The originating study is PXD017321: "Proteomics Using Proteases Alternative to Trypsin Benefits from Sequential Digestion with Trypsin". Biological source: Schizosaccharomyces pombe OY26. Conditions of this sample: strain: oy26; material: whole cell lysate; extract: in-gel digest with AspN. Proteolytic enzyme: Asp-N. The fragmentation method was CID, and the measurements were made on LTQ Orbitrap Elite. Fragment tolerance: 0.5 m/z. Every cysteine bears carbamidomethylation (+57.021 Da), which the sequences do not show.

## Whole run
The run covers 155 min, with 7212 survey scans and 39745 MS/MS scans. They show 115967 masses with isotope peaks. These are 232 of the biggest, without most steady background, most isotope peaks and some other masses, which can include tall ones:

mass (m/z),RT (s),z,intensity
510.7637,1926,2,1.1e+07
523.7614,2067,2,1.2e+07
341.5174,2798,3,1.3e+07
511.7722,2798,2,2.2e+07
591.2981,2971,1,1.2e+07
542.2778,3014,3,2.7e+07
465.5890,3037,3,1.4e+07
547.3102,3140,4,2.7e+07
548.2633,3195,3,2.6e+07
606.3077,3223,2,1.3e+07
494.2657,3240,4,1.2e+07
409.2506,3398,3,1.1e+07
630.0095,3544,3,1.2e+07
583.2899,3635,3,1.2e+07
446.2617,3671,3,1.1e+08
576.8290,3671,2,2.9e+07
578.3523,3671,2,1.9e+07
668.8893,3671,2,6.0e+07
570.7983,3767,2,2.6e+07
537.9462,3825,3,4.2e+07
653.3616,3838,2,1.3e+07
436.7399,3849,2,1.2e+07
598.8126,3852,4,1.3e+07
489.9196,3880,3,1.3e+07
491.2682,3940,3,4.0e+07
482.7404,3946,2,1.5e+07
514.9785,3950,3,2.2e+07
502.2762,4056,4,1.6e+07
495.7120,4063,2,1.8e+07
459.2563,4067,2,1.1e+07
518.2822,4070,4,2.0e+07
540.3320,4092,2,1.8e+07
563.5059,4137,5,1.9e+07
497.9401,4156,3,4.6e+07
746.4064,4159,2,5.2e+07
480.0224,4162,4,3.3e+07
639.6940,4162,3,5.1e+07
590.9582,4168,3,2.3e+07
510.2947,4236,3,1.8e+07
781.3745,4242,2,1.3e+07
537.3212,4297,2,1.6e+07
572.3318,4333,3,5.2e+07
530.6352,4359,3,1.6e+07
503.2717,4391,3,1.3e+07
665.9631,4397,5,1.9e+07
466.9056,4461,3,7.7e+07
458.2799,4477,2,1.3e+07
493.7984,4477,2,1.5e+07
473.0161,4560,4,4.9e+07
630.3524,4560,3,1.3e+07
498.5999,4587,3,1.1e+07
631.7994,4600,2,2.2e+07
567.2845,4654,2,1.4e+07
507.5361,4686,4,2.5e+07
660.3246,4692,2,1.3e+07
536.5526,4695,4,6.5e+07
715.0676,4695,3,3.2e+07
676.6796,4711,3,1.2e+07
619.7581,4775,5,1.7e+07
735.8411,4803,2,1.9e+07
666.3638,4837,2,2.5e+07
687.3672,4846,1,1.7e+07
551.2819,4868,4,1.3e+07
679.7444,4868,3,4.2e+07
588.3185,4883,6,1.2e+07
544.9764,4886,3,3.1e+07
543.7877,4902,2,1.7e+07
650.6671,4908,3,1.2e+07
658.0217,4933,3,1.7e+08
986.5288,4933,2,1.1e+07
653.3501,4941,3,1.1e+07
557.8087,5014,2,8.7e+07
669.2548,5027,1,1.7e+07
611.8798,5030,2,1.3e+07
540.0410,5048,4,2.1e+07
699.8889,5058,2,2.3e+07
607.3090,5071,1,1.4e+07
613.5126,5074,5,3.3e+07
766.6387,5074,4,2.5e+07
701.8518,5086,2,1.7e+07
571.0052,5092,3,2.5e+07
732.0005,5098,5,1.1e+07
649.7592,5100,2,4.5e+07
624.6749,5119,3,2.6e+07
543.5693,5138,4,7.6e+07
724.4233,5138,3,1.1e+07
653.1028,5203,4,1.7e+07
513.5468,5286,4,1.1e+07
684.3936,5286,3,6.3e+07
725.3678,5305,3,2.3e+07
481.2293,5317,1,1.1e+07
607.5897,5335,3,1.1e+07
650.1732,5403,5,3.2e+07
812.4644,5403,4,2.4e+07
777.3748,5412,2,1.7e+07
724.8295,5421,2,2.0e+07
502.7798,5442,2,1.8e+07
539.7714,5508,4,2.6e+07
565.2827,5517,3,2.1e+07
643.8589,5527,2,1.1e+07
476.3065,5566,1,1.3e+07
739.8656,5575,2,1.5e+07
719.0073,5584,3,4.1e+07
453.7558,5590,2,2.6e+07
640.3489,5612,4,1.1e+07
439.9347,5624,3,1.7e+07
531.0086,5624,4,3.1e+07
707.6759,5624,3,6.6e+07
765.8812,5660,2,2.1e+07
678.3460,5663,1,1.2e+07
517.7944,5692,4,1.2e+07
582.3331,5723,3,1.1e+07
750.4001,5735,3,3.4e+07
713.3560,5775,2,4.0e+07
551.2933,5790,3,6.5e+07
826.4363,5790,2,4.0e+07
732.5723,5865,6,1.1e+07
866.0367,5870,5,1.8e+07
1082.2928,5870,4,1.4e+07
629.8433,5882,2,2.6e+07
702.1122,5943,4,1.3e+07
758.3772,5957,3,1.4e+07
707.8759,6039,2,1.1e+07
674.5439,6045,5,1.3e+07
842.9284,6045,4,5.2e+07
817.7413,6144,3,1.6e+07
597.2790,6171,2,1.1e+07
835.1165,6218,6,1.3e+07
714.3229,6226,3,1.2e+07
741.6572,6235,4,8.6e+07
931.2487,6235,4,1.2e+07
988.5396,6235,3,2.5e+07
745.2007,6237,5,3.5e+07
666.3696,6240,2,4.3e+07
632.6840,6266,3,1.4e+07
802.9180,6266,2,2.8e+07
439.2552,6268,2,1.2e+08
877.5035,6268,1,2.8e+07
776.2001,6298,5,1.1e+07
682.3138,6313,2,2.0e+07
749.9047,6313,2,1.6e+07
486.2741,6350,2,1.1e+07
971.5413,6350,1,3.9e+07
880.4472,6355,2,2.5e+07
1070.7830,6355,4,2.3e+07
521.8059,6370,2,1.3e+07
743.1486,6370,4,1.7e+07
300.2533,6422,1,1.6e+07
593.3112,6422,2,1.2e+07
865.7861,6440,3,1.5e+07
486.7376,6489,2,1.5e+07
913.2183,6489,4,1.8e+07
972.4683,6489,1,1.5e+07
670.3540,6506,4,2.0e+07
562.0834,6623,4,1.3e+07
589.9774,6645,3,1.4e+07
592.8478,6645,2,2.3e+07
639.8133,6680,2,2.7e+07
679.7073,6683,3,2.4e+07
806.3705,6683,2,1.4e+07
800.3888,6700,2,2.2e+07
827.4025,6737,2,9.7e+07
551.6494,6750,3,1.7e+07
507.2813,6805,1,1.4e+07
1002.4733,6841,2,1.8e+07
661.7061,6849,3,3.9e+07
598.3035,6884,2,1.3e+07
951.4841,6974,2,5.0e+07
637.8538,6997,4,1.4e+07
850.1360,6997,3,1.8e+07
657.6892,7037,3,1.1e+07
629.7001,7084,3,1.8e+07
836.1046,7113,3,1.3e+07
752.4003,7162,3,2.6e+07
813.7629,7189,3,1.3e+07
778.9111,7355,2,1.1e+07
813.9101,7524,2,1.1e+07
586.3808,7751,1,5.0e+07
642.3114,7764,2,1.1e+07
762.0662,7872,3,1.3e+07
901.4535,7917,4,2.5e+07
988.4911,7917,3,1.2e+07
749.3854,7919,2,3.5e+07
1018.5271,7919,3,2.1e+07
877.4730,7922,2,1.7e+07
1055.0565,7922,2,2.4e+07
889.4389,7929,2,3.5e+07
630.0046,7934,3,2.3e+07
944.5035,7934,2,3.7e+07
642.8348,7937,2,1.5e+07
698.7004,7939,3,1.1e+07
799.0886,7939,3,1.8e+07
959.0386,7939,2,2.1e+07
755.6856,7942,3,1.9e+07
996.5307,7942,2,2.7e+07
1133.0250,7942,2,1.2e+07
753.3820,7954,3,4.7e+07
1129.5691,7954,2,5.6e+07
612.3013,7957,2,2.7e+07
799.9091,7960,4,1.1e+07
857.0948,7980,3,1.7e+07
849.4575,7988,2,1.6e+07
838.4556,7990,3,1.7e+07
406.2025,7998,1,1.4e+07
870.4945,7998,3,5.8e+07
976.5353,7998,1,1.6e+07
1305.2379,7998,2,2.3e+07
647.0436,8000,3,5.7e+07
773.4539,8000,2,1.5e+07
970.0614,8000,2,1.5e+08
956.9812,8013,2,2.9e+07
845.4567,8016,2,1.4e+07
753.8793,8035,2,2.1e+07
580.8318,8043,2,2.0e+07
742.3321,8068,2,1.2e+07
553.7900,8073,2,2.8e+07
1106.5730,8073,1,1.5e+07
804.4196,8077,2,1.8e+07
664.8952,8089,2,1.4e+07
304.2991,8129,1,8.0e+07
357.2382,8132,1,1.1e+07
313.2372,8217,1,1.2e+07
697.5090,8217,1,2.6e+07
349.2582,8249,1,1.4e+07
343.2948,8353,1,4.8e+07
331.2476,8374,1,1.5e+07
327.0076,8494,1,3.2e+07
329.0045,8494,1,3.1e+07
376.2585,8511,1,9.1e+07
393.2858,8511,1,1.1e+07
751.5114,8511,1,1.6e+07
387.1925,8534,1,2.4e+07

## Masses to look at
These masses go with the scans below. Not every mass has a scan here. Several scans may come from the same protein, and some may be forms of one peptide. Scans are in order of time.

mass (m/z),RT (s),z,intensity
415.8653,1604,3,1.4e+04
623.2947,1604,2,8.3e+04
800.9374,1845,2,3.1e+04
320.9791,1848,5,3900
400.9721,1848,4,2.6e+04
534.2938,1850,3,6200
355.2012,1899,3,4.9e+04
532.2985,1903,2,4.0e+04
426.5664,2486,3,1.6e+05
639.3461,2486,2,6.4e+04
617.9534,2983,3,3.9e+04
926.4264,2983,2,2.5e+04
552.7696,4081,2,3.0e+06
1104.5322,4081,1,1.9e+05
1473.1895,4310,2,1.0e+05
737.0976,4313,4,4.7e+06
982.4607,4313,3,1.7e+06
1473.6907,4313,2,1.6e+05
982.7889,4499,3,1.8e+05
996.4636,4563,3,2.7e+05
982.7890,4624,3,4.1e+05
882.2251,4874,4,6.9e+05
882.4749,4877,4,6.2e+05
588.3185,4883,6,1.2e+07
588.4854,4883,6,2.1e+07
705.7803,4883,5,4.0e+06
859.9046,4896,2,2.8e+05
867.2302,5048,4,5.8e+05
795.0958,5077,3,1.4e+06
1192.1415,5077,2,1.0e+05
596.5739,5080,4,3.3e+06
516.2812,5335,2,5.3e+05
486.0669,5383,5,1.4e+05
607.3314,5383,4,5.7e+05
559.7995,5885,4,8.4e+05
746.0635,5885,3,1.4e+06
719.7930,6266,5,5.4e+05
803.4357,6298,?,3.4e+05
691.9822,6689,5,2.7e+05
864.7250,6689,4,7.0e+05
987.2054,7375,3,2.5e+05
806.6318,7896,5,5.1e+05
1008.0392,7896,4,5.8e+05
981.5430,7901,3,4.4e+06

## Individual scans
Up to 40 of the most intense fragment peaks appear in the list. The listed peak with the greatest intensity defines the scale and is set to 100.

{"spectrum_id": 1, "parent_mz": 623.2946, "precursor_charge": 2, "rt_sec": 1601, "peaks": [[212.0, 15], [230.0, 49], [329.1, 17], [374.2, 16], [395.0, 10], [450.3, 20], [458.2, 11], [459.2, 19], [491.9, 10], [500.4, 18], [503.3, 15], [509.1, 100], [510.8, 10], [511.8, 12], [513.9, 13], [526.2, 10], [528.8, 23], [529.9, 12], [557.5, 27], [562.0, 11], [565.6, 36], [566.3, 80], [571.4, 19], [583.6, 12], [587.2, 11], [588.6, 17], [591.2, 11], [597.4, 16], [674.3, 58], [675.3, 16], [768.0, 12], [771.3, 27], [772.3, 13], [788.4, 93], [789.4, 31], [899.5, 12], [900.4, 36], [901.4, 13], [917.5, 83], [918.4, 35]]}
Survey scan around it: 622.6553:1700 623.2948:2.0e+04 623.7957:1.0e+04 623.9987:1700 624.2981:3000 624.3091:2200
Shortlist:
1) DNVENGNEAKR, 99%
Source protein: Probable ketol-acid reductoisomerase, mitochondrial (ilv5, P78827)
Explained peaks: 212.0 is b(2)-18, 230.0 is b(2), 329.1 is b(3), 374.2 is y(3), 458.2 is b(4), 459.2 is y(8)(2+), 503.3 is y(4), 509.1 is y(9)(2+), 566.3 is y(10)(2+), 674.3 is y(6), 675.3 is y(6) M+1, 771.3 is y(7)-17, 772.3 is y(7)-17 M+1, 788.4 is y(7), 789.4 is y(7) M+1, 900.4 is y(8)-17, 901.4 is y(8)-17 M+1, 917.5 is y(8), 918.4 is y(8) M+1

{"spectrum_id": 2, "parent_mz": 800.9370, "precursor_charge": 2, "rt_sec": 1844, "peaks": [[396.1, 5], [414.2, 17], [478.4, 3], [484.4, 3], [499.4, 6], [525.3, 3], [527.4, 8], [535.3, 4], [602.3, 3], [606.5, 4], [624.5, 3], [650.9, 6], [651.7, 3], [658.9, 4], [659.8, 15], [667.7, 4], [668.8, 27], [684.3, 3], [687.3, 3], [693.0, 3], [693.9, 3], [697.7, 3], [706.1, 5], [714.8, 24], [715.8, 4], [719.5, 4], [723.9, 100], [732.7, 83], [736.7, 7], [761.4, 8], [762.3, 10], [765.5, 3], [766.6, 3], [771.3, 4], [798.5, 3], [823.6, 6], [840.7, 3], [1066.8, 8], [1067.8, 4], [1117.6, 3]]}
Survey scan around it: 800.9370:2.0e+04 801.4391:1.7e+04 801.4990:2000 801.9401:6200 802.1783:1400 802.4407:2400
Shortlist:
1) EVVRSLRPEHNKH, 99%
Source protein: Probable ketol-acid reductoisomerase, mitochondrial (ilv5, P78827)
Explained peaks: 484.4 is b(4), 535.3 is y(4), 659.8 is b(11)(2+), 684.3 is b(6), 761.4 is y(6), 823.6 is b(7)-17, 840.7 is b(7), 1066.8 is b(9), 1067.8 is b(9) M+1, 1117.6 is y(9)

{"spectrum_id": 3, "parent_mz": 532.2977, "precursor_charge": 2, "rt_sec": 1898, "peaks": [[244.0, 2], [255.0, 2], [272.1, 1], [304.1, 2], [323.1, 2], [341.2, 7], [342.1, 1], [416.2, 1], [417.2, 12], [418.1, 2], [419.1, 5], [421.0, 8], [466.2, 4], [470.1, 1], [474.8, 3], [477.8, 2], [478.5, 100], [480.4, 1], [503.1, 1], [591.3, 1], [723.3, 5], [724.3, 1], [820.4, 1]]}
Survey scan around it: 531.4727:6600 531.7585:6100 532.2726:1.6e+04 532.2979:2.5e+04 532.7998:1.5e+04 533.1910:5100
Shortlist:
1) DQTKIHPPK, 99%
Source protein: Probable ketol-acid reductoisomerase, mitochondrial (ilv5, P78827)
Explained peaks: 341.2 is y(3), 474.8 is y(8)(2+), 478.5 is y(4), 723.3 is b(6), 724.3 is b(6) M+1

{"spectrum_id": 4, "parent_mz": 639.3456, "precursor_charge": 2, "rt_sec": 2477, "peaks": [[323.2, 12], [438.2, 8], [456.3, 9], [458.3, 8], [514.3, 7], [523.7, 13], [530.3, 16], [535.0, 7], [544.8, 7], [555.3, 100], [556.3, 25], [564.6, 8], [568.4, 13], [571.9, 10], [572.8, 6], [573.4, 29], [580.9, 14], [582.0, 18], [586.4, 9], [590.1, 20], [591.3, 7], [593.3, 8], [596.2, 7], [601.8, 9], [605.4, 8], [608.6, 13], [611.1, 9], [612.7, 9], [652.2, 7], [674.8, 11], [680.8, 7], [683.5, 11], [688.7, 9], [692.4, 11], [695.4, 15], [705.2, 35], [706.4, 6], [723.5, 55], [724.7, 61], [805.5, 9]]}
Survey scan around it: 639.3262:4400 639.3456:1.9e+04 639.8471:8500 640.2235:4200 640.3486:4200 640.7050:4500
Against scan 3, this peptide measures about 214.10 Da heavier. The peaks in common include scan 3's b(6). Shifted by that mass, divided by the ion's charge: scan 3's y(3) to 555.3 (y(5) here), y(4) to 692.4 (y(6) here), y(8)(2+) to 582.0 (y(10)(2+) here).
Shortlist:
1) DQTKIHPPKDV, 99%
Source protein: Probable ketol-acid reductoisomerase, mitochondrial (ilv5, P78827)
Explained peaks: 456.3 is b(4)-17, 458.3 is y(4), 555.3 is y(5), 556.3 is y(5) M+1, 568.4 is b(5)-18, 582.0 is y(10)(2+), 586.4 is b(5), 692.4 is y(6), 695.4 is a(6), 723.5 is b(6), 805.5 is y(7)

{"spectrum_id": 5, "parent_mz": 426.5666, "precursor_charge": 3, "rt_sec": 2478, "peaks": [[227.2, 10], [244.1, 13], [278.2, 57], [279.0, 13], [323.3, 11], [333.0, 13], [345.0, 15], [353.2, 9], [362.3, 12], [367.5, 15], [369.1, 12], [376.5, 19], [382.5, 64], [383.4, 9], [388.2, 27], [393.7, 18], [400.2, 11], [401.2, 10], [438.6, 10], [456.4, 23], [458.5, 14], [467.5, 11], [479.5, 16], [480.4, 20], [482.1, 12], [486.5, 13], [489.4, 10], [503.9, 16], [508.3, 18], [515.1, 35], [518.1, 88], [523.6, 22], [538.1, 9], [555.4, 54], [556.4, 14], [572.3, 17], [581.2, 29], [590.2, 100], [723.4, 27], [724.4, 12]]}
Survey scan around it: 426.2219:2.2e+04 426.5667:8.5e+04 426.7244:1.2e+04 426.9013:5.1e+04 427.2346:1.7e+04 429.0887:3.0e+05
Shortlist:
1) DQTKIHPPKDV, 99%
Source protein: Probable ketol-acid reductoisomerase, mitochondrial (ilv5, P78827)
Explained peaks: 244.1 is b(2), 278.2 is y(5)(2+), 362.3 is b(6)(2+), 467.5 is y(8)(2+), 518.1 is y(9)(2+), 523.6 is b(9)(2+), 555.4 is y(5), 556.4 is y(5) M+1, 723.4 is b(6), 724.4 is b(6) M+1

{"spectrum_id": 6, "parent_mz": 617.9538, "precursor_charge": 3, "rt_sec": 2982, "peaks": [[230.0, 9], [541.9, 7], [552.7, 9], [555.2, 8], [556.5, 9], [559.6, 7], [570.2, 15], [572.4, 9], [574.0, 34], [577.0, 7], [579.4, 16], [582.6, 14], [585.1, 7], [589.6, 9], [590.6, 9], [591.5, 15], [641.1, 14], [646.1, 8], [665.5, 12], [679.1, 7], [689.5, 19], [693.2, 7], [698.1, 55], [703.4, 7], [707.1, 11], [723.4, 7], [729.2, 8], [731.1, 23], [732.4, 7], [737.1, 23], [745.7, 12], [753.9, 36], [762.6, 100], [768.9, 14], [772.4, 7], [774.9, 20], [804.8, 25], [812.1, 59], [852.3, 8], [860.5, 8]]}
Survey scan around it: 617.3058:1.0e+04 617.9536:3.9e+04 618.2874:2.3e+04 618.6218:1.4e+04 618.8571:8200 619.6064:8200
Compared with scan 1, the neutral mass is about 606.26 Da heavier. Recurring here: scan 1's b(2). Shifted by that mass, divided by the ion's charge: scan 1's y(8)(2+) to 762.6 (y(13)(2+) here), y(9)(2+) to 812.1 (y(14)(2+) here).
Shortlist:
1) DNVENGNEAKRSLEYN, 90%
Source protein: Probable ketol-acid reductoisomerase, mitochondrial (ilv5, P78827)
Explained peaks: 230.0 is b(2), 541.9 is y(14)(3+), 572.4 is b(5), 574.0 is b(15)(3+) or y(15)-18(3+), 641.1 is y(11)(2+), 698.1 is y(12)(2+), 762.6 is y(13)(2+), 812.1 is y(14)(2+)

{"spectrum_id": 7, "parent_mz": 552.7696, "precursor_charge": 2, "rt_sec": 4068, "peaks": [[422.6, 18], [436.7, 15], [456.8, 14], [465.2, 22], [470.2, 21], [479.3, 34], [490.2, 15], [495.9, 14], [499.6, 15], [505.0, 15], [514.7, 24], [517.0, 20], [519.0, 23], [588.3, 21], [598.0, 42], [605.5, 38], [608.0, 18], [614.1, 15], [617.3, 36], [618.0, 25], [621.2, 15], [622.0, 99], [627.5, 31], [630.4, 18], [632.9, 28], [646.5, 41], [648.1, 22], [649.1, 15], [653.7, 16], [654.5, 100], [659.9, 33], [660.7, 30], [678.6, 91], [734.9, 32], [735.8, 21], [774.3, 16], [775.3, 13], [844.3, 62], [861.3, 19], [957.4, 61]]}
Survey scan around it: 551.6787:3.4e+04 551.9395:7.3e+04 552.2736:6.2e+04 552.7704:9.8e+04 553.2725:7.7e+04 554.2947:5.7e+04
Shortlist:
1) DGASWKQAIE, 99%
Source protein: Probable ketol-acid reductoisomerase, mitochondrial (ilv5, P78827)
Explained peaks: 479.3 is b(9)(2+), 517.0 is b(5), 588.3 is y(5), 774.3 is y(6), 844.3 is b(8), 861.3 is y(7), 957.4 is b(9)

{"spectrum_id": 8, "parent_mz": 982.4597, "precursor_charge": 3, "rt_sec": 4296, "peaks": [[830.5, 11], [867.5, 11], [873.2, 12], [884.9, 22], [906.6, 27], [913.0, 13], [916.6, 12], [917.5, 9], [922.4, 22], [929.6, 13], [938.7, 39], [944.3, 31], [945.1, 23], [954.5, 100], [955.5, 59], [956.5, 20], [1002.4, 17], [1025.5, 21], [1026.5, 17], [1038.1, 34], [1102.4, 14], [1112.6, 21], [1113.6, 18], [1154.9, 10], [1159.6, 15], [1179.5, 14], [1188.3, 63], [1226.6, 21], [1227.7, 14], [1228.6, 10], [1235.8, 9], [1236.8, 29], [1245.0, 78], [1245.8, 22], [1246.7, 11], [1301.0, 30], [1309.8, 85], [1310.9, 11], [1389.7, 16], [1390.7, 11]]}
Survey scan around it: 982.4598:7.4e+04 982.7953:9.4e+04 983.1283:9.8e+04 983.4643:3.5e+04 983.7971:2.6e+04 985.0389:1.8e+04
Shortlist:
1) DNVENGNEAKRSLEYNSAPNYRELY, 90%
Source protein: Probable ketol-acid reductoisomerase, mitochondrial (ilv5, P78827)
Explained peaks: 944.3 is y(24)(3+), 954.5 is y(7), 955.5 is y(7) M+1, 1002.4 is y(16)(2+), 1025.5 is y(8), 1026.5 is y(8) M+1, 1102.4 is y(18)(2+) or b(20)(2+), 1112.6 is y(9), 1113.6 is y(9) M+1, 1226.6 is y(10), 1245.0 is y(21)(2+), 1389.7 is y(11), 1390.7 is y(11) M+1

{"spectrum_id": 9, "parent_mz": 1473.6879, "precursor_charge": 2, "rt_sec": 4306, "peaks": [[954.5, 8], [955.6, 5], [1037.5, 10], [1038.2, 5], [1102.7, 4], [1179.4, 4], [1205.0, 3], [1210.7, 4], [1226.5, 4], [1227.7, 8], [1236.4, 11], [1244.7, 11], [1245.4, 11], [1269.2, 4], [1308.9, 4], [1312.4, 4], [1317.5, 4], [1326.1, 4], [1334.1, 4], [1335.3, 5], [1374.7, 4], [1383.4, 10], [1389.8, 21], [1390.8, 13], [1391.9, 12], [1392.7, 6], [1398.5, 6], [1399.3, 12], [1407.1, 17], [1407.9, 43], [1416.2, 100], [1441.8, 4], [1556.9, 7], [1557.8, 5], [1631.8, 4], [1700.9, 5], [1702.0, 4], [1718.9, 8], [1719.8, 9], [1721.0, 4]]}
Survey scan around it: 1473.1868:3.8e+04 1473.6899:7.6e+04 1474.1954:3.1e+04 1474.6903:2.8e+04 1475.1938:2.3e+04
Shortlist:
1) DNVENGNEAKRSLEYNSAPNYRELY isolated at M+1, 90%
Source protein: Probable ketol-acid reductoisomerase, mitochondrial (ilv5, P78827)
Explained peaks: 954.5 is y(7), 955.6 is y(7) M+1, 1037.5 is y(17)(2+), 1210.7 is b(11)-17, 1226.5 is y(10), 1227.7 is b(11), 1244.7 is y(21)(2+), 1389.8 is y(11), 1390.8 is y(11) M+1, 1556.9 is b(14), 1557.8 is b(14) M+1, 1631.8 is y(13), 1700.9 is y(14)-18, 1702.0 is y(14)-18 M+1, 1718.9 is y(14)

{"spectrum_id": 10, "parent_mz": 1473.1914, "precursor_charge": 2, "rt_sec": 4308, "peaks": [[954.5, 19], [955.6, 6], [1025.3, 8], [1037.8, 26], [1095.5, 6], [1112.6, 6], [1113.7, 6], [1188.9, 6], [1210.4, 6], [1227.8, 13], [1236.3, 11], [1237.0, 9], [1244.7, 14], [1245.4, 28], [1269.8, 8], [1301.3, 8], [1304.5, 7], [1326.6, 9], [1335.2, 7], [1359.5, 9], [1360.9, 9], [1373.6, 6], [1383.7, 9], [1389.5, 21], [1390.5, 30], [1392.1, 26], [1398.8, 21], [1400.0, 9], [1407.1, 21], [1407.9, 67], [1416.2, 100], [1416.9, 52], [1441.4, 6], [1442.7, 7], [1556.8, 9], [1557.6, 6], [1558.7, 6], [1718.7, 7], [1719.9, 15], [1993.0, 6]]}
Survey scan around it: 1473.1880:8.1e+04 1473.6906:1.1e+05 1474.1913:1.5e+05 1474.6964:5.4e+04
The same neutral mass as scan 8, at another charge and at about the same time. The peaks in common include that scan's y(7), y(9), y(11) and y(21)(2+).
Shortlist:
1) DNVENGNEAKRSLEYNSAPNYRELY, 90%
Source protein: Probable ketol-acid reductoisomerase, mitochondrial (ilv5, P78827)
Explained peaks: 954.5 is y(7), 955.6 is y(7) M+1, 1037.8 is y(17)(2+), 1095.5 is y(9)-17, 1112.6 is y(9), 1210.4 is b(11)-17, 1227.8 is b(11), 1244.7 is y(21)(2+), 1389.5 is y(11), 1416.2 is y(24)(2+), 1556.8 is b(14), 1557.6 is b(14) M+1, 1718.7 is y(14), 1719.9 is b(15)

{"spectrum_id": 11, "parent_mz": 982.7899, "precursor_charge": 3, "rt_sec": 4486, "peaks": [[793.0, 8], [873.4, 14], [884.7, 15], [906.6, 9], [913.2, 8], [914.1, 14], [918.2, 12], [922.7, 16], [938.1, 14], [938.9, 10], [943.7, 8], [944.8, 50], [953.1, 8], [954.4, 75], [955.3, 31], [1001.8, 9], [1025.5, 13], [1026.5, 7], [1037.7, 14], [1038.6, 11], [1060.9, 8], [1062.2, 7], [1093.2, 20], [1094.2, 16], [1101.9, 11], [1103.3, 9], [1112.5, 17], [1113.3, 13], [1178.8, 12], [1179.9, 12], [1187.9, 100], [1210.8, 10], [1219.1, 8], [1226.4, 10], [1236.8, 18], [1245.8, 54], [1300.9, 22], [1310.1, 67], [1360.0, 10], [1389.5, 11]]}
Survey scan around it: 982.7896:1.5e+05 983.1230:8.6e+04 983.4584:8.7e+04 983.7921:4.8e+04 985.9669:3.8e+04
Relative to scan 10, this peptide measures about 0.98 Da heavier. Recurring here: that scan's y(7), y(9), y(11) and y(17)(2+).
Shortlist:
1) DNVEN[Deamidated]GNEAKRSLEYNSAPNYRELY, 70%
2) DNVENGN[Deamidated]EAKRSLEYNSAPNYRELY, 10%
Localization is not certain.
Source protein: Probable ketol-acid reductoisomerase, mitochondrial (ilv5, P78827), if the peptide is right
Explained peaks for the first candidate: 906.6 is y(23)(3+), 938.1 is y(15)(2+), 944.8 is y(24)(3+), 954.4 is y(7), 955.3 is y(7) M+1, 1025.5 is y(8), 1026.5 is y(8) M+1, 1037.7 is y(17)(2+), 1112.5 is y(9), 1113.3 is y(9) M+1, 1187.9 is y(20)(2+), 1226.4 is y(10), 1310.1 is y(22)(2+), 1389.5 is y(11)

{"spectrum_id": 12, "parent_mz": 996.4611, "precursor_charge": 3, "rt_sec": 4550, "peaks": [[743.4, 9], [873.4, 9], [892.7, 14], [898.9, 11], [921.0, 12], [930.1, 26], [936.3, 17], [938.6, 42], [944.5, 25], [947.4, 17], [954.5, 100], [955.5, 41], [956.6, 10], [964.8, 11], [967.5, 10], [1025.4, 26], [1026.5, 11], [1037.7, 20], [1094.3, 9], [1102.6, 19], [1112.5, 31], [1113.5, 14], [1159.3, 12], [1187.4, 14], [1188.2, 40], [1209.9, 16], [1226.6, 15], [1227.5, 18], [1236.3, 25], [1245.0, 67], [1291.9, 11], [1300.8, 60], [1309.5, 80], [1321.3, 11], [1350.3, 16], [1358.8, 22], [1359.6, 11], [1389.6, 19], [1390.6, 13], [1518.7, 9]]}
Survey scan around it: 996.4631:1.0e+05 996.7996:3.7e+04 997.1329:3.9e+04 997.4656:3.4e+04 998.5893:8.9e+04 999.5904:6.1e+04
Against scan 10, this peptide measures about 41.99 Da heavier. Recurring here: scan 10's y(7), y(9), y(11), y(17)(2+) and y(21)(2+).
Shortlist:
1) [Acetyl]-DNVENGNEAKRSLEYNSAPNYRELY, 80%
Source protein: Probable ketol-acid reductoisomerase, mitochondrial (ilv5, P78827), if the peptide is right
Explained peaks: 743.4 is y(5), 938.6 is b(16)(2+), 954.5 is y(7), 955.5 is y(7) M+1, 1025.4 is y(8), 1026.5 is y(8) M+1, 1037.7 is y(17)(2+), 1112.5 is y(9), 1159.3 is y(19)(2+), 1226.6 is y(10), 1245.0 is y(21)(2+), 1309.5 is y(22)(2+), 1358.8 is y(23)(2+), 1389.6 is y(11), 1390.6 is y(11) M+1, 1518.7 is y(12)

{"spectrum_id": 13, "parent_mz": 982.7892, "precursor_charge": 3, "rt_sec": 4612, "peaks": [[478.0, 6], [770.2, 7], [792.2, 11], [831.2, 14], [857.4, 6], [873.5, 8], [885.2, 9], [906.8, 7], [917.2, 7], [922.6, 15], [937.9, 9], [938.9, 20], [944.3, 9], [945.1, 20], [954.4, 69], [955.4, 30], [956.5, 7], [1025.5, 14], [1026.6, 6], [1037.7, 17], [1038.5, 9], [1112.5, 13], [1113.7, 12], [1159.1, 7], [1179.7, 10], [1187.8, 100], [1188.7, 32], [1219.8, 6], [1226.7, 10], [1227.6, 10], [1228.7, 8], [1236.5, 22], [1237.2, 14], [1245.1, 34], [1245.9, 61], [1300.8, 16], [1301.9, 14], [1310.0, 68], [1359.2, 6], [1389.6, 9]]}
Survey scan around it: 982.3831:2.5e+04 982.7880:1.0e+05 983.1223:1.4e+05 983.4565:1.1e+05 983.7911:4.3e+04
Compared with scan 10, the neutral mass is about 0.98 Da heavier. The peaks in common include that scan's y(7), y(9), y(11), y(17)(2+) and y(21)(2+).
Shortlist:
1) DNVEN[Deamidated]GNEAKRSLEYNSAPNYRELY, 95%
Source protein: Probable ketol-acid reductoisomerase, mitochondrial (ilv5, P78827)
Explained peaks: 478.0 is y(7)(2+), 770.2 is b(14)-18(2+), 792.2 is y(20)(3+), 857.4 is y(6), 873.5 is y(22)(3+), 906.8 is y(23)(3+), 922.6 is b(24)(3+), 937.9 is y(15)(2+), 944.3 is b(9), 954.4 is y(7), 955.4 is y(7) M+1, 1025.5 is y(8), 1026.6 is y(8) M+1, 1037.7 is y(17)(2+), 1112.5 is y(9), 1159.1 is y(19)(2+), 1187.8 is y(20)(2+), 1226.7 is y(10), 1245.1 is y(21)(2+), 1300.8 is y(22)-18(2+), 1310.0 is y(22)(2+), 1359.2 is y(23)(2+), 1389.6 is y(11)

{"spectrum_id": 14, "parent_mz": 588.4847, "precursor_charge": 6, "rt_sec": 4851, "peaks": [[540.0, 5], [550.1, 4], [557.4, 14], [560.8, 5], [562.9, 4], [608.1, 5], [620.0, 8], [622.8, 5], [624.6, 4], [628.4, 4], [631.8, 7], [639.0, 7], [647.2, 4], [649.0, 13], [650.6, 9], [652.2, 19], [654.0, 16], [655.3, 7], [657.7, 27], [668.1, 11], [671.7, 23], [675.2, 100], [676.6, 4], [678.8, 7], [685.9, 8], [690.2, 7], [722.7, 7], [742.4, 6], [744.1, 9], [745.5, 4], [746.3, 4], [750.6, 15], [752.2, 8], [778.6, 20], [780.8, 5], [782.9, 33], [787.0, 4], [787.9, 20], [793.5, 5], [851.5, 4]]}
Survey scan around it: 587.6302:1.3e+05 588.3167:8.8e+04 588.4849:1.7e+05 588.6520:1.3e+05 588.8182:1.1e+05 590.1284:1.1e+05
Shortlist: no confident match

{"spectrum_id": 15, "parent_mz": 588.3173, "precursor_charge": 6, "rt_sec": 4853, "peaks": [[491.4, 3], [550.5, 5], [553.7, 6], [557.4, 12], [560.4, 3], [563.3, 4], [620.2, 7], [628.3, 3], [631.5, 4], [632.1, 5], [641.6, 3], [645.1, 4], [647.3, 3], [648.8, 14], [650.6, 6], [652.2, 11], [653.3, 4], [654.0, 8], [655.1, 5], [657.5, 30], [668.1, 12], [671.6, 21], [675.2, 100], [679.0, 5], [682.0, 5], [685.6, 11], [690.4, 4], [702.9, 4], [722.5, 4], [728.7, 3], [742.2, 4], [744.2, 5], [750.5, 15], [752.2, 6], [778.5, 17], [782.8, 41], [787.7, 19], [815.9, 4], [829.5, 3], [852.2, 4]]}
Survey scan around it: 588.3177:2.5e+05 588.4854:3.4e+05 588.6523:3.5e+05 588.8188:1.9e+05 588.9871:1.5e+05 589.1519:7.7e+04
Shortlist: no reliable match

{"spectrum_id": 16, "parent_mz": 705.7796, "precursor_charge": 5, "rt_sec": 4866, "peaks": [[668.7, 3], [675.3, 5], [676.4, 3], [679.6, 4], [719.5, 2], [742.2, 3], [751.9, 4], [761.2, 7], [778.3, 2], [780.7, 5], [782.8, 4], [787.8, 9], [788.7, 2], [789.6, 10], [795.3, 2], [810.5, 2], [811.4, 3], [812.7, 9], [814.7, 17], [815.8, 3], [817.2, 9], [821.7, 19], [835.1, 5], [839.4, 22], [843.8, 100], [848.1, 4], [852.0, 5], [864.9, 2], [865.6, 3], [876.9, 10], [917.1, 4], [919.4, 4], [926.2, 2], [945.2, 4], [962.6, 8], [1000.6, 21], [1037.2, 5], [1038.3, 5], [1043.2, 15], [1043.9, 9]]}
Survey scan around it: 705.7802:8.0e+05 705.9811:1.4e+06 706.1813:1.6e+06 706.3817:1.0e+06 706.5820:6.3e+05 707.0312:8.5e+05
Shortlist:
1) DKELEEIRNLEIWKAGEVVRSLRPEHNKH, 80%
Source protein: Probable ketol-acid reductoisomerase, mitochondrial (ilv5, P78827), if the peptide is right
Explained peaks: 839.4 is b(7)-18

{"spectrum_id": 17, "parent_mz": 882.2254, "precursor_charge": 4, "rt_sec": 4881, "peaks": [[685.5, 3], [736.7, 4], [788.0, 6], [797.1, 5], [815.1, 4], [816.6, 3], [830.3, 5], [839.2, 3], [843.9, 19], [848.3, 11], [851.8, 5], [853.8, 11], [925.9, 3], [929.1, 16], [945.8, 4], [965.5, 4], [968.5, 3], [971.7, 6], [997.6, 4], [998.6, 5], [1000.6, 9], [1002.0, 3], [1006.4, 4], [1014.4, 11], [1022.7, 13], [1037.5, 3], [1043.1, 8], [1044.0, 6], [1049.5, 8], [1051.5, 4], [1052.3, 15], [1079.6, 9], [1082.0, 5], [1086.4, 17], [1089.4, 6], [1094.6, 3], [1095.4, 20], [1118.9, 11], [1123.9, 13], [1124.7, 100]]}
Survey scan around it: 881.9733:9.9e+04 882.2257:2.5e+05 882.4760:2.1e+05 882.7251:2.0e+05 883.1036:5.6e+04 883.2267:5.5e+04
Shortlist:
1) DKELEEIRNLEIWKAGEVVRSLRPEHNKH isolated at M+1, 85%
Source protein: Probable ketol-acid reductoisomerase, mitochondrial (ilv5, P78827)
Explained peaks: 929.1 is y(16)(2+)

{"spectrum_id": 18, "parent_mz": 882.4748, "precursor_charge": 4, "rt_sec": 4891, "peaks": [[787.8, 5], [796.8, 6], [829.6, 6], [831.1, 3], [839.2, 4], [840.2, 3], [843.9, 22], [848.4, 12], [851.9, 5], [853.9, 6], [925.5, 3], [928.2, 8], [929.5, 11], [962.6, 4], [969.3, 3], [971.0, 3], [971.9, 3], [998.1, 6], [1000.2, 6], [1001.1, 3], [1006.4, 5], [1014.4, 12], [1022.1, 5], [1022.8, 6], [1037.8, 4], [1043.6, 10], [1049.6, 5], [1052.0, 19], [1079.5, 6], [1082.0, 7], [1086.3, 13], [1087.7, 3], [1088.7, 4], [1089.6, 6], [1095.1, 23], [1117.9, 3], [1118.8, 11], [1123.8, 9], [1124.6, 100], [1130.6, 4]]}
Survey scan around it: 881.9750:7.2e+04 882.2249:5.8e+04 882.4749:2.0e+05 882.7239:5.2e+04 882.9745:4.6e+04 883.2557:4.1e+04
Shortlist:
1) DKELEEIRNLEIWKAGEVVRSLRPEHNKH isolated at M+2, 85%
Source protein: Probable ketol-acid reductoisomerase, mitochondrial (ilv5, P78827)
Explained peaks: 929.5 is y(16)(2+)

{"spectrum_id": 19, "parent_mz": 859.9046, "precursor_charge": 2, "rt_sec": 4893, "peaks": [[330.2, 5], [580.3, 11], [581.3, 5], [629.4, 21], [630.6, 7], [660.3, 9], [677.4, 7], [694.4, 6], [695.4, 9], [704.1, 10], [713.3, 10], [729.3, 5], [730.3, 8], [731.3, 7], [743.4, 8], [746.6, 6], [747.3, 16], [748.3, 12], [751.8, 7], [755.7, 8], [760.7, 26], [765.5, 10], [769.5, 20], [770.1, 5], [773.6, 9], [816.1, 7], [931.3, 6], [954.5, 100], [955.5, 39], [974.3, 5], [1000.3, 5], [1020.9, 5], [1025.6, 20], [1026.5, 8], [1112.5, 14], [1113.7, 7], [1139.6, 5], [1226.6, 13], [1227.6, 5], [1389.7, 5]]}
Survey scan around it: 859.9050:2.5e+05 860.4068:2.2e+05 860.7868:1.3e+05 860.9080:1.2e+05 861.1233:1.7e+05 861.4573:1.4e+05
Against scan 8, this peptide measures about 1226.56 Da lighter. The peaks in common include that scan's y(7), y(8), y(9), y(10) and y(11).
Shortlist:
1) SLEYNSAPNYRELY, 99%
Source protein: Probable ketol-acid reductoisomerase, mitochondrial (ilv5, P78827)
Explained peaks: 330.2 is b(3), 580.3 is y(4), 581.3 is y(4) M+1, 677.4 is b(6)-17, 694.4 is b(6), 695.4 is y(11)(2+), 704.1 is b(12)-18(2+), 743.4 is y(5), 747.3 is b(7)-18, 765.5 is b(7), 769.5 is b(13)(2+), 954.5 is y(7), 955.5 is y(7) M+1, 1025.6 is y(8), 1026.5 is y(8) M+1, 1112.5 is y(9), 1139.6 is b(10), 1226.6 is y(10), 1227.6 is y(10) M+1, 1389.7 is y(11)

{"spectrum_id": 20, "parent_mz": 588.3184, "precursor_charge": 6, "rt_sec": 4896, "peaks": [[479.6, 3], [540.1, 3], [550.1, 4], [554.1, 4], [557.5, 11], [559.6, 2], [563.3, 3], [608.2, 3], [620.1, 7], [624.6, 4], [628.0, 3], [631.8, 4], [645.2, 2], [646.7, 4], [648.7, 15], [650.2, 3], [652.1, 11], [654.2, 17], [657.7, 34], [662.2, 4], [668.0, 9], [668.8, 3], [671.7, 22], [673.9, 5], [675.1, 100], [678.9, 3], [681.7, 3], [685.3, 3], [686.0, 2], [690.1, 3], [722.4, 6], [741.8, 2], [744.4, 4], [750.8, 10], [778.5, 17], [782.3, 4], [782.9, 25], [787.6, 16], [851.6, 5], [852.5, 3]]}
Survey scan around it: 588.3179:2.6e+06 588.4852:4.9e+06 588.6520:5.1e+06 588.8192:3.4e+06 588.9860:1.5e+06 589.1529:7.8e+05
Shortlist:
1) DKELEEIRNLEIWKAGEVVRSLRPEHNKH, 60%
Source protein: Probable ketol-acid reductoisomerase, mitochondrial (ilv5, P78827), if the peptide is right
Explained peaks: nothing assigned

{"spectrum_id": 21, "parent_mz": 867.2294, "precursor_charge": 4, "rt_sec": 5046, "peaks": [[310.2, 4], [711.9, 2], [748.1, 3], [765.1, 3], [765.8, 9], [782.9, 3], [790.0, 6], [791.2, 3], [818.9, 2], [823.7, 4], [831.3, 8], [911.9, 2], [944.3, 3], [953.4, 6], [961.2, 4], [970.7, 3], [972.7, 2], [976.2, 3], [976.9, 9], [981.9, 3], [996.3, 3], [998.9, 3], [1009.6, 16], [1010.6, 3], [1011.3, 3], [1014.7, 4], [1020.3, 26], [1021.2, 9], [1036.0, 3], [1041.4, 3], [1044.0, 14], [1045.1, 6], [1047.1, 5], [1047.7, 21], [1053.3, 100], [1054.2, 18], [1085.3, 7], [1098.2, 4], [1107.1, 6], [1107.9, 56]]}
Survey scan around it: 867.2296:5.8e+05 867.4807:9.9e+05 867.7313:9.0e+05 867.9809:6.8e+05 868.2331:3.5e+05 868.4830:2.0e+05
Shortlist:
1) DVILVAPKGSGRTVRTLFKEGRGINSSFAVYQ, 75%
Source protein: Probable ketol-acid reductoisomerase, mitochondrial (ilv5, P78827), if the peptide is right
Explained peaks: 1009.6 is y(28)(3+) or a(11), 1020.3 is b(19)(2+), 1053.3 is b(30)(3+)

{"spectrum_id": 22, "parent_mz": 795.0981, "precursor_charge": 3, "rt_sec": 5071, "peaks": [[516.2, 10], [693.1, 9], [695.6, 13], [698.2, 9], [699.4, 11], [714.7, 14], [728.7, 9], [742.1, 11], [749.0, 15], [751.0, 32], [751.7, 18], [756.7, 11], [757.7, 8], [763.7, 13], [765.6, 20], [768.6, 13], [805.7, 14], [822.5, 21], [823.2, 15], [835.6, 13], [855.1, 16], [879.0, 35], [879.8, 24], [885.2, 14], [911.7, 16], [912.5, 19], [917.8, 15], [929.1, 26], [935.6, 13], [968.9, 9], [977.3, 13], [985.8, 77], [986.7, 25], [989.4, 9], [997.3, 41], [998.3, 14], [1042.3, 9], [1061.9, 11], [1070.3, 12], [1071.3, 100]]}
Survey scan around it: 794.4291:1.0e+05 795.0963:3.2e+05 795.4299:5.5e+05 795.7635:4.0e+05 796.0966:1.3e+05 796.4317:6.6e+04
Shortlist:
1) DQGLNVIVGVRKDGASWKQAIE, 90%
Source protein: Probable ketol-acid reductoisomerase, mitochondrial (ilv5, P78827)
Explained peaks: 698.2 is b(13)(2+), 805.7 is b(16)(2+), 822.5 is y(15)(2+) or b(8)-17, 879.0 is y(16)(2+), 985.8 is y(18)(2+), 989.4 is y(9), 1042.3 is y(19)(2+)

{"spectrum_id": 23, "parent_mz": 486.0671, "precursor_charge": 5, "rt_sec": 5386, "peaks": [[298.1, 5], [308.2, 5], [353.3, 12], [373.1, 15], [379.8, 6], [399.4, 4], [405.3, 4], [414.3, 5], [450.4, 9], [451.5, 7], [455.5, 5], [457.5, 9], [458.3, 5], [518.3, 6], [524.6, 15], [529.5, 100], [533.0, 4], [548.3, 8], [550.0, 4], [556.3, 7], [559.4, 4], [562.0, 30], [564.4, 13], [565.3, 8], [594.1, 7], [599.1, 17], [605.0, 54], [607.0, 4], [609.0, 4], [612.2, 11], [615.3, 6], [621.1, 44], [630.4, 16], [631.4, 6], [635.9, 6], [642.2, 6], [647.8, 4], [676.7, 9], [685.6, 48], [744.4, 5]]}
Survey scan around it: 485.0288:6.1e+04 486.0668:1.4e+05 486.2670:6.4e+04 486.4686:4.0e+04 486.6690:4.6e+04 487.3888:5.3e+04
Shortlist:
1) DKELEEIRNLEIWKAGEVVR, 99%
Source protein: Probable ketol-acid reductoisomerase, mitochondrial (ilv5, P78827)
Explained peaks: 373.1 is b(3) or y(3), 457.5 is b(11)(3+), 529.5 is y(9)(2+), 559.4 is y(5), 562.0 is y(14)(3+), 564.4 is b(9)(2+), 605.0 is y(15)(3+), 615.3 is b(5), 621.1 is b(10)(2+), 630.4 is y(6), 631.4 is y(6) M+1, 744.4 is b(6)

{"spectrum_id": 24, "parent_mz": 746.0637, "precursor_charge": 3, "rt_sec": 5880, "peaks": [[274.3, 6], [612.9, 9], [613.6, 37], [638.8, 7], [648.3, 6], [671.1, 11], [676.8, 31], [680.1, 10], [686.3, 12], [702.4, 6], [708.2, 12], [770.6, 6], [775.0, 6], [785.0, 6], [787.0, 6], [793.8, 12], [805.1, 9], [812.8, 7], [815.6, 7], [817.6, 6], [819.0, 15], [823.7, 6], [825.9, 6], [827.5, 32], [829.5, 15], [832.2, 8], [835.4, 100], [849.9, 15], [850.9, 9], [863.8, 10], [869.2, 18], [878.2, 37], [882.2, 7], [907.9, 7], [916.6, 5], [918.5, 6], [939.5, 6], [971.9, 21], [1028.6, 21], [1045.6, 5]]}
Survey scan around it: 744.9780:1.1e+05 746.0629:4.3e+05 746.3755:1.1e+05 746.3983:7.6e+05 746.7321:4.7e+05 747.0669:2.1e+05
Shortlist:
1) DWTPRFLEANKKVLNELY, 90%
Source protein: Probable ketol-acid reductoisomerase, mitochondrial (ilv5, P78827)
Explained peaks: 671.1 is b(11)-18(2+), 680.1 is b(11)(2+), 793.8 is b(13)(2+), 849.9 is b(14)(2+), 869.2 is y(14)(2+), 878.2 is y(7), 916.6 is b(7), 971.9 is b(16)(2+), 1045.6 is b(8)

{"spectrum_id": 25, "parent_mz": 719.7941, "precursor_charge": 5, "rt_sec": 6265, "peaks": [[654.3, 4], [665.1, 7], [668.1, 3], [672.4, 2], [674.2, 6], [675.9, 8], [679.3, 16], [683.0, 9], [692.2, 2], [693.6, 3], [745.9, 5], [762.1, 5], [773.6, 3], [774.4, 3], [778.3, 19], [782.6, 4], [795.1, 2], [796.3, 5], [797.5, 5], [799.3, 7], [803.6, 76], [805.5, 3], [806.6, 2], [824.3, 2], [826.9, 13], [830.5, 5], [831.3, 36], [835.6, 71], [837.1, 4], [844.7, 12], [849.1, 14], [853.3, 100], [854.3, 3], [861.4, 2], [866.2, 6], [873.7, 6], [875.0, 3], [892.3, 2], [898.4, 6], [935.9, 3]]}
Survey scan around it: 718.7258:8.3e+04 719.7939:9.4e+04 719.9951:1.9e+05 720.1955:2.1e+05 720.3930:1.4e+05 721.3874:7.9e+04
Shortlist:
1) DAAQTETWPKIAPLITKGKTLYFSHGFSVIFK, 60%
Source protein: Probable ketol-acid reductoisomerase, mitochondrial (ilv5, P78827), if the peptide is right
Explained peaks: 797.5 is y(7)

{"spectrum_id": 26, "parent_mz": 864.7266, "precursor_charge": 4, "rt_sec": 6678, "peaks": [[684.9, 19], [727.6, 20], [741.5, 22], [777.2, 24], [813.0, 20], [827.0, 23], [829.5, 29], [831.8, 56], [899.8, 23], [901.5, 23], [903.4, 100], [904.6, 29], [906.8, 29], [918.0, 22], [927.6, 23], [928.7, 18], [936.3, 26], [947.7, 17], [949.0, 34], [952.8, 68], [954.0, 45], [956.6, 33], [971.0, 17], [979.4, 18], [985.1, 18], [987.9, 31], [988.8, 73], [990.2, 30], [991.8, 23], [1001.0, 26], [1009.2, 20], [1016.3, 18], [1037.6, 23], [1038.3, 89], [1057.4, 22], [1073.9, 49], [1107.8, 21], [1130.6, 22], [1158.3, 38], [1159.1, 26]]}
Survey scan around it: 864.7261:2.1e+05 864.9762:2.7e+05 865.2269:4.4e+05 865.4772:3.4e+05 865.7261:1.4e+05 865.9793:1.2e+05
Shortlist:
1) DVTGKAQEKAIGLAVAVGSGFIYQTTFKKEVIS, 90%
Source protein: Probable ketol-acid reductoisomerase, mitochondrial (ilv5, P78827)
Explained peaks: 741.5 is b(15)(2+), 777.2 is b(16)(2+), 829.5 is b(8), 903.4 is y(16)(2+), 952.8 is y(17)(2+), 987.9 is y(18)(2+), 1037.6 is y(19)(2+), 1057.4 is b(22)(2+), 1158.3 is y(22)(2+)

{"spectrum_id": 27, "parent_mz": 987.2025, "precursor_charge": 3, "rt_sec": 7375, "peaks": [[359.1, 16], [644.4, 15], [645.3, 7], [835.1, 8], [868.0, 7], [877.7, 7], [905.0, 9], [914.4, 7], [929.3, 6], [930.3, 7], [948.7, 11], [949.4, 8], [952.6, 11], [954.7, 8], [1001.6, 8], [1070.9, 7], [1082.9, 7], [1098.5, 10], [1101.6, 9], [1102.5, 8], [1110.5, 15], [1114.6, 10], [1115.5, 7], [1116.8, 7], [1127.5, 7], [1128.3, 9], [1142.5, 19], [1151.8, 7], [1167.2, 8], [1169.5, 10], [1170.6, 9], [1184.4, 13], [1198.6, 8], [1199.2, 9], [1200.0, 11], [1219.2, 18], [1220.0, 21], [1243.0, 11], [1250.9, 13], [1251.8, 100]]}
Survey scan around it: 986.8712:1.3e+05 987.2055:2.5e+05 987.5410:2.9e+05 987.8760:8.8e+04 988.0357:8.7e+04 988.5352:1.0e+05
Shortlist:
1) DGWVPGKTLFPVEEAIKKGSIIM[Oxidation]N[Deamidated]LLS, 30%
Source protein: Probable ketol-acid reductoisomerase, mitochondrial (ilv5, P78827), if the peptide is right
Explained peaks: 359.1 is b(3), 835.1 is y(23)(3+), 868.0 is y(24)(3+), 954.7 is b(9), 1070.9 is b(20)(2+), 1101.6 is b(10), 1102.5 is b(10) M+1, 1110.5 is y(20)(2+), 1127.5 is b(21)(2+), 1198.6 is b(11), 1251.8 is y(23)(2+)

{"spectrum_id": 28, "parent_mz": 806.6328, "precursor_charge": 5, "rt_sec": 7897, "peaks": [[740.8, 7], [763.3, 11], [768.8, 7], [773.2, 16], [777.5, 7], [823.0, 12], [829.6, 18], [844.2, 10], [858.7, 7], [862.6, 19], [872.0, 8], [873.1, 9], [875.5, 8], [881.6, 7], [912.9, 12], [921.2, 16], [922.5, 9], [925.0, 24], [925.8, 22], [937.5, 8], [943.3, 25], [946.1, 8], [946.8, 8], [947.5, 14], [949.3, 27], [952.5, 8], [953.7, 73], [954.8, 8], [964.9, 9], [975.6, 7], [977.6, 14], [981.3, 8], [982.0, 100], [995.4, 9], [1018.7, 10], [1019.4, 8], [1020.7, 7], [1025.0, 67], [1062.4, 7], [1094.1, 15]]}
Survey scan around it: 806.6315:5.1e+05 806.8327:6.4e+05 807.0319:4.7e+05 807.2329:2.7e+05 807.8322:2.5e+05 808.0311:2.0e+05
Shortlist:
1) DGASWKQAIEDGWVPGKTLFPVEEAIKKGSIIMNLLS isolated at M+1, 90%
Source protein: Probable ketol-acid reductoisomerase, mitochondrial (ilv5, P78827)
Explained peaks: 773.2 is b(7), 844.2 is b(8), 947.5 is y(9), 982.0 is y(27)(3+), 1020.7 is b(19)(2+), 1025.0 is y(28)(3+), 1094.1 is b(20)(2+)

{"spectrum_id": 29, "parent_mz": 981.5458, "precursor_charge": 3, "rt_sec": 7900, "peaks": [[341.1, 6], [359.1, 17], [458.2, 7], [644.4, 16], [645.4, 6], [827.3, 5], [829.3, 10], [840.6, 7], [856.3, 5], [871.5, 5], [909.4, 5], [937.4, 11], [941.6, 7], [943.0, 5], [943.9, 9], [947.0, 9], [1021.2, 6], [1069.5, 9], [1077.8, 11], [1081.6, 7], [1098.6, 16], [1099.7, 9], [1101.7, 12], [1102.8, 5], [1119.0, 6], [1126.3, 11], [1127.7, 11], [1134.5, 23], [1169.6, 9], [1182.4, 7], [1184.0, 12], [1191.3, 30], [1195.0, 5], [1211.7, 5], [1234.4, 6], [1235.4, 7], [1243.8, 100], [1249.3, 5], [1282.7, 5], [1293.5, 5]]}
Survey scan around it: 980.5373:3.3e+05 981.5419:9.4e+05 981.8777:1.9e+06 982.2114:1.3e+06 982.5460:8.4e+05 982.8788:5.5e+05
Shortlist:
1) DGWVPGKTLFPVEEAIKKGSIIMNLLS, 60%
Source protein: Probable ketol-acid reductoisomerase, mitochondrial (ilv5, P78827), if the peptide is right
Explained peaks: 341.1 is b(3)-18, 359.1 is b(3), 458.2 is b(4), 829.3 is y(23)(3+), 937.4 is b(9)-17 or y(26)-18(3+), 1101.7 is b(10), 1102.8 is b(10) M+1, 1184.0 is b(22)(2+), 1195.0 is y(22)(2+), 1234.4 is y(23)-18(2+), 1249.3 is b(23)(2+)

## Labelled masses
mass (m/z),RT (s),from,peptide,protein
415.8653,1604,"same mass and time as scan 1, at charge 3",DNVENGNEAKR,ilv5
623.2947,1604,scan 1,DNVENGNEAKR,ilv5
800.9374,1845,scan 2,EVVRSLRPEHNKH,ilv5
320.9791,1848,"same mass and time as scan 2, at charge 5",EVVRSLRPEHNKH,ilv5
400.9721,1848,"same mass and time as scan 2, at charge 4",EVVRSLRPEHNKH,ilv5
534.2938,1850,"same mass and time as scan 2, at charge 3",EVVRSLRPEHNKH,ilv5
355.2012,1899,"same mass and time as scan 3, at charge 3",DQTKIHPPK,ilv5
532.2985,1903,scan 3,DQTKIHPPK,ilv5
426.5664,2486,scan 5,DQTKIHPPKDV,ilv5
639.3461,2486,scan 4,DQTKIHPPKDV,ilv5
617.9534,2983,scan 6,DNVENGNEAKRSLEYN,ilv5
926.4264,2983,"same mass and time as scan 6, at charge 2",DNVENGNEAKRSLEYN,ilv5
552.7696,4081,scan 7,DGASWKQAIE,ilv5
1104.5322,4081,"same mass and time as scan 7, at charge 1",DGASWKQAIE,ilv5
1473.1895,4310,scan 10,DNVENGNEAKRSLEYNSAPNYRELY,ilv5
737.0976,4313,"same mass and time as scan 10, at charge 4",DNVENGNEAKRSLEYNSAPNYRELY,ilv5
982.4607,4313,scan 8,DNVENGNEAKRSLEYNSAPNYRELY,ilv5
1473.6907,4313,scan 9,DNVENGNEAKRSLEYNSAPNYRELY isolated at M+1,ilv5
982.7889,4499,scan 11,DNVEN[Deamidated]GNEAKRSLEYNSAPNYRELY (uncertain),"ilv5, if the peptide is right"
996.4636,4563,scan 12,[Acetyl]-DNVENGNEAKRSLEYNSAPNYRELY (uncertain),"ilv5, if the peptide is right"
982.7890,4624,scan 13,DNVEN[Deamidated]GNEAKRSLEYNSAPNYRELY,ilv5
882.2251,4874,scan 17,DKELEEIRNLEIWKAGEVVRSLRPEHNKH isolated at M+1,ilv5
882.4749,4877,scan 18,DKELEEIRNLEIWKAGEVVRSLRPEHNKH isolated at M+2,ilv5
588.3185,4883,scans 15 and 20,DKELEEIRNLEIWKAGEVVRSLRPEHNKH (uncertain),"ilv5, if the peptide is right"
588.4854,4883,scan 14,no label,-
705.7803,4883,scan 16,DKELEEIRNLEIWKAGEVVRSLRPEHNKH (uncertain),"ilv5, if the peptide is right"
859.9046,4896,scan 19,SLEYNSAPNYRELY,ilv5
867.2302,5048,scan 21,DVILVAPKGSGRTVRTLFKEGRGINSSFAVYQ (uncertain),"ilv5, if the peptide is right"
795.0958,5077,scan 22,DQGLNVIVGVRKDGASWKQAIE,ilv5
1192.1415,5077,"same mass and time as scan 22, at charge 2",DQGLNVIVGVRKDGASWKQAIE,ilv5
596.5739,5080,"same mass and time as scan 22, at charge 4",DQGLNVIVGVRKDGASWKQAIE,ilv5
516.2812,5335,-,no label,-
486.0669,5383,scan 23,DKELEEIRNLEIWKAGEVVR,ilv5
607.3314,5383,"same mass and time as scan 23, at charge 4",DKELEEIRNLEIWKAGEVVR,ilv5
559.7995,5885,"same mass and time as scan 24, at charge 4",DWTPRFLEANKKVLNELY,ilv5
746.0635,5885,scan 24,DWTPRFLEANKKVLNELY,ilv5
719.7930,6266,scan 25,DAAQTETWPKIAPLITKGKTLYFSHGFSVIFK (uncertain),"ilv5, if the peptide is right"
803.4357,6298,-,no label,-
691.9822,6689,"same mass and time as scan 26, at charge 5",DVTGKAQEKAIGLAVAVGSGFIYQTTFKKEVIS,ilv5
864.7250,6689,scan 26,DVTGKAQEKAIGLAVAVGSGFIYQTTFKKEVIS,ilv5
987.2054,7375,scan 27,DGWVPGKTLFPVEEAIKKGSIIM[Oxidation]N[Deamidated]LLS (only a guess),"ilv5, if the peptide is right"
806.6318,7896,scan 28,DGASWKQAIEDGWVPGKTLFPVEEAIKKGSIIMNLLS isolated at M+1,ilv5
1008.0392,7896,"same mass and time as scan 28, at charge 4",DGASWKQAIEDGWVPGKTLFPVEEAIKKGSIIMNLLS isolated at M+1,ilv5
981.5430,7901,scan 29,DGWVPGKTLFPVEEAIKKGSIIMNLLS (uncertain),"ilv5, if the peptide is right"

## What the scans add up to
- Scans 1, 2, 3, 4, 5, 6, 7, 8, 9, 10, 13, 17, 18, 19, 22, 23, 24, 26 and 28: 14 peptides of Probable ketol-acid reductoisomerase, mitochondrial (ilv5, P78827). These scans cover residues 105-153, 186-196, 229-261 and 333-404 of its 404 residues. Scans 11, 12, 16, 20, 21, 25, 27 and 29 may belong here too.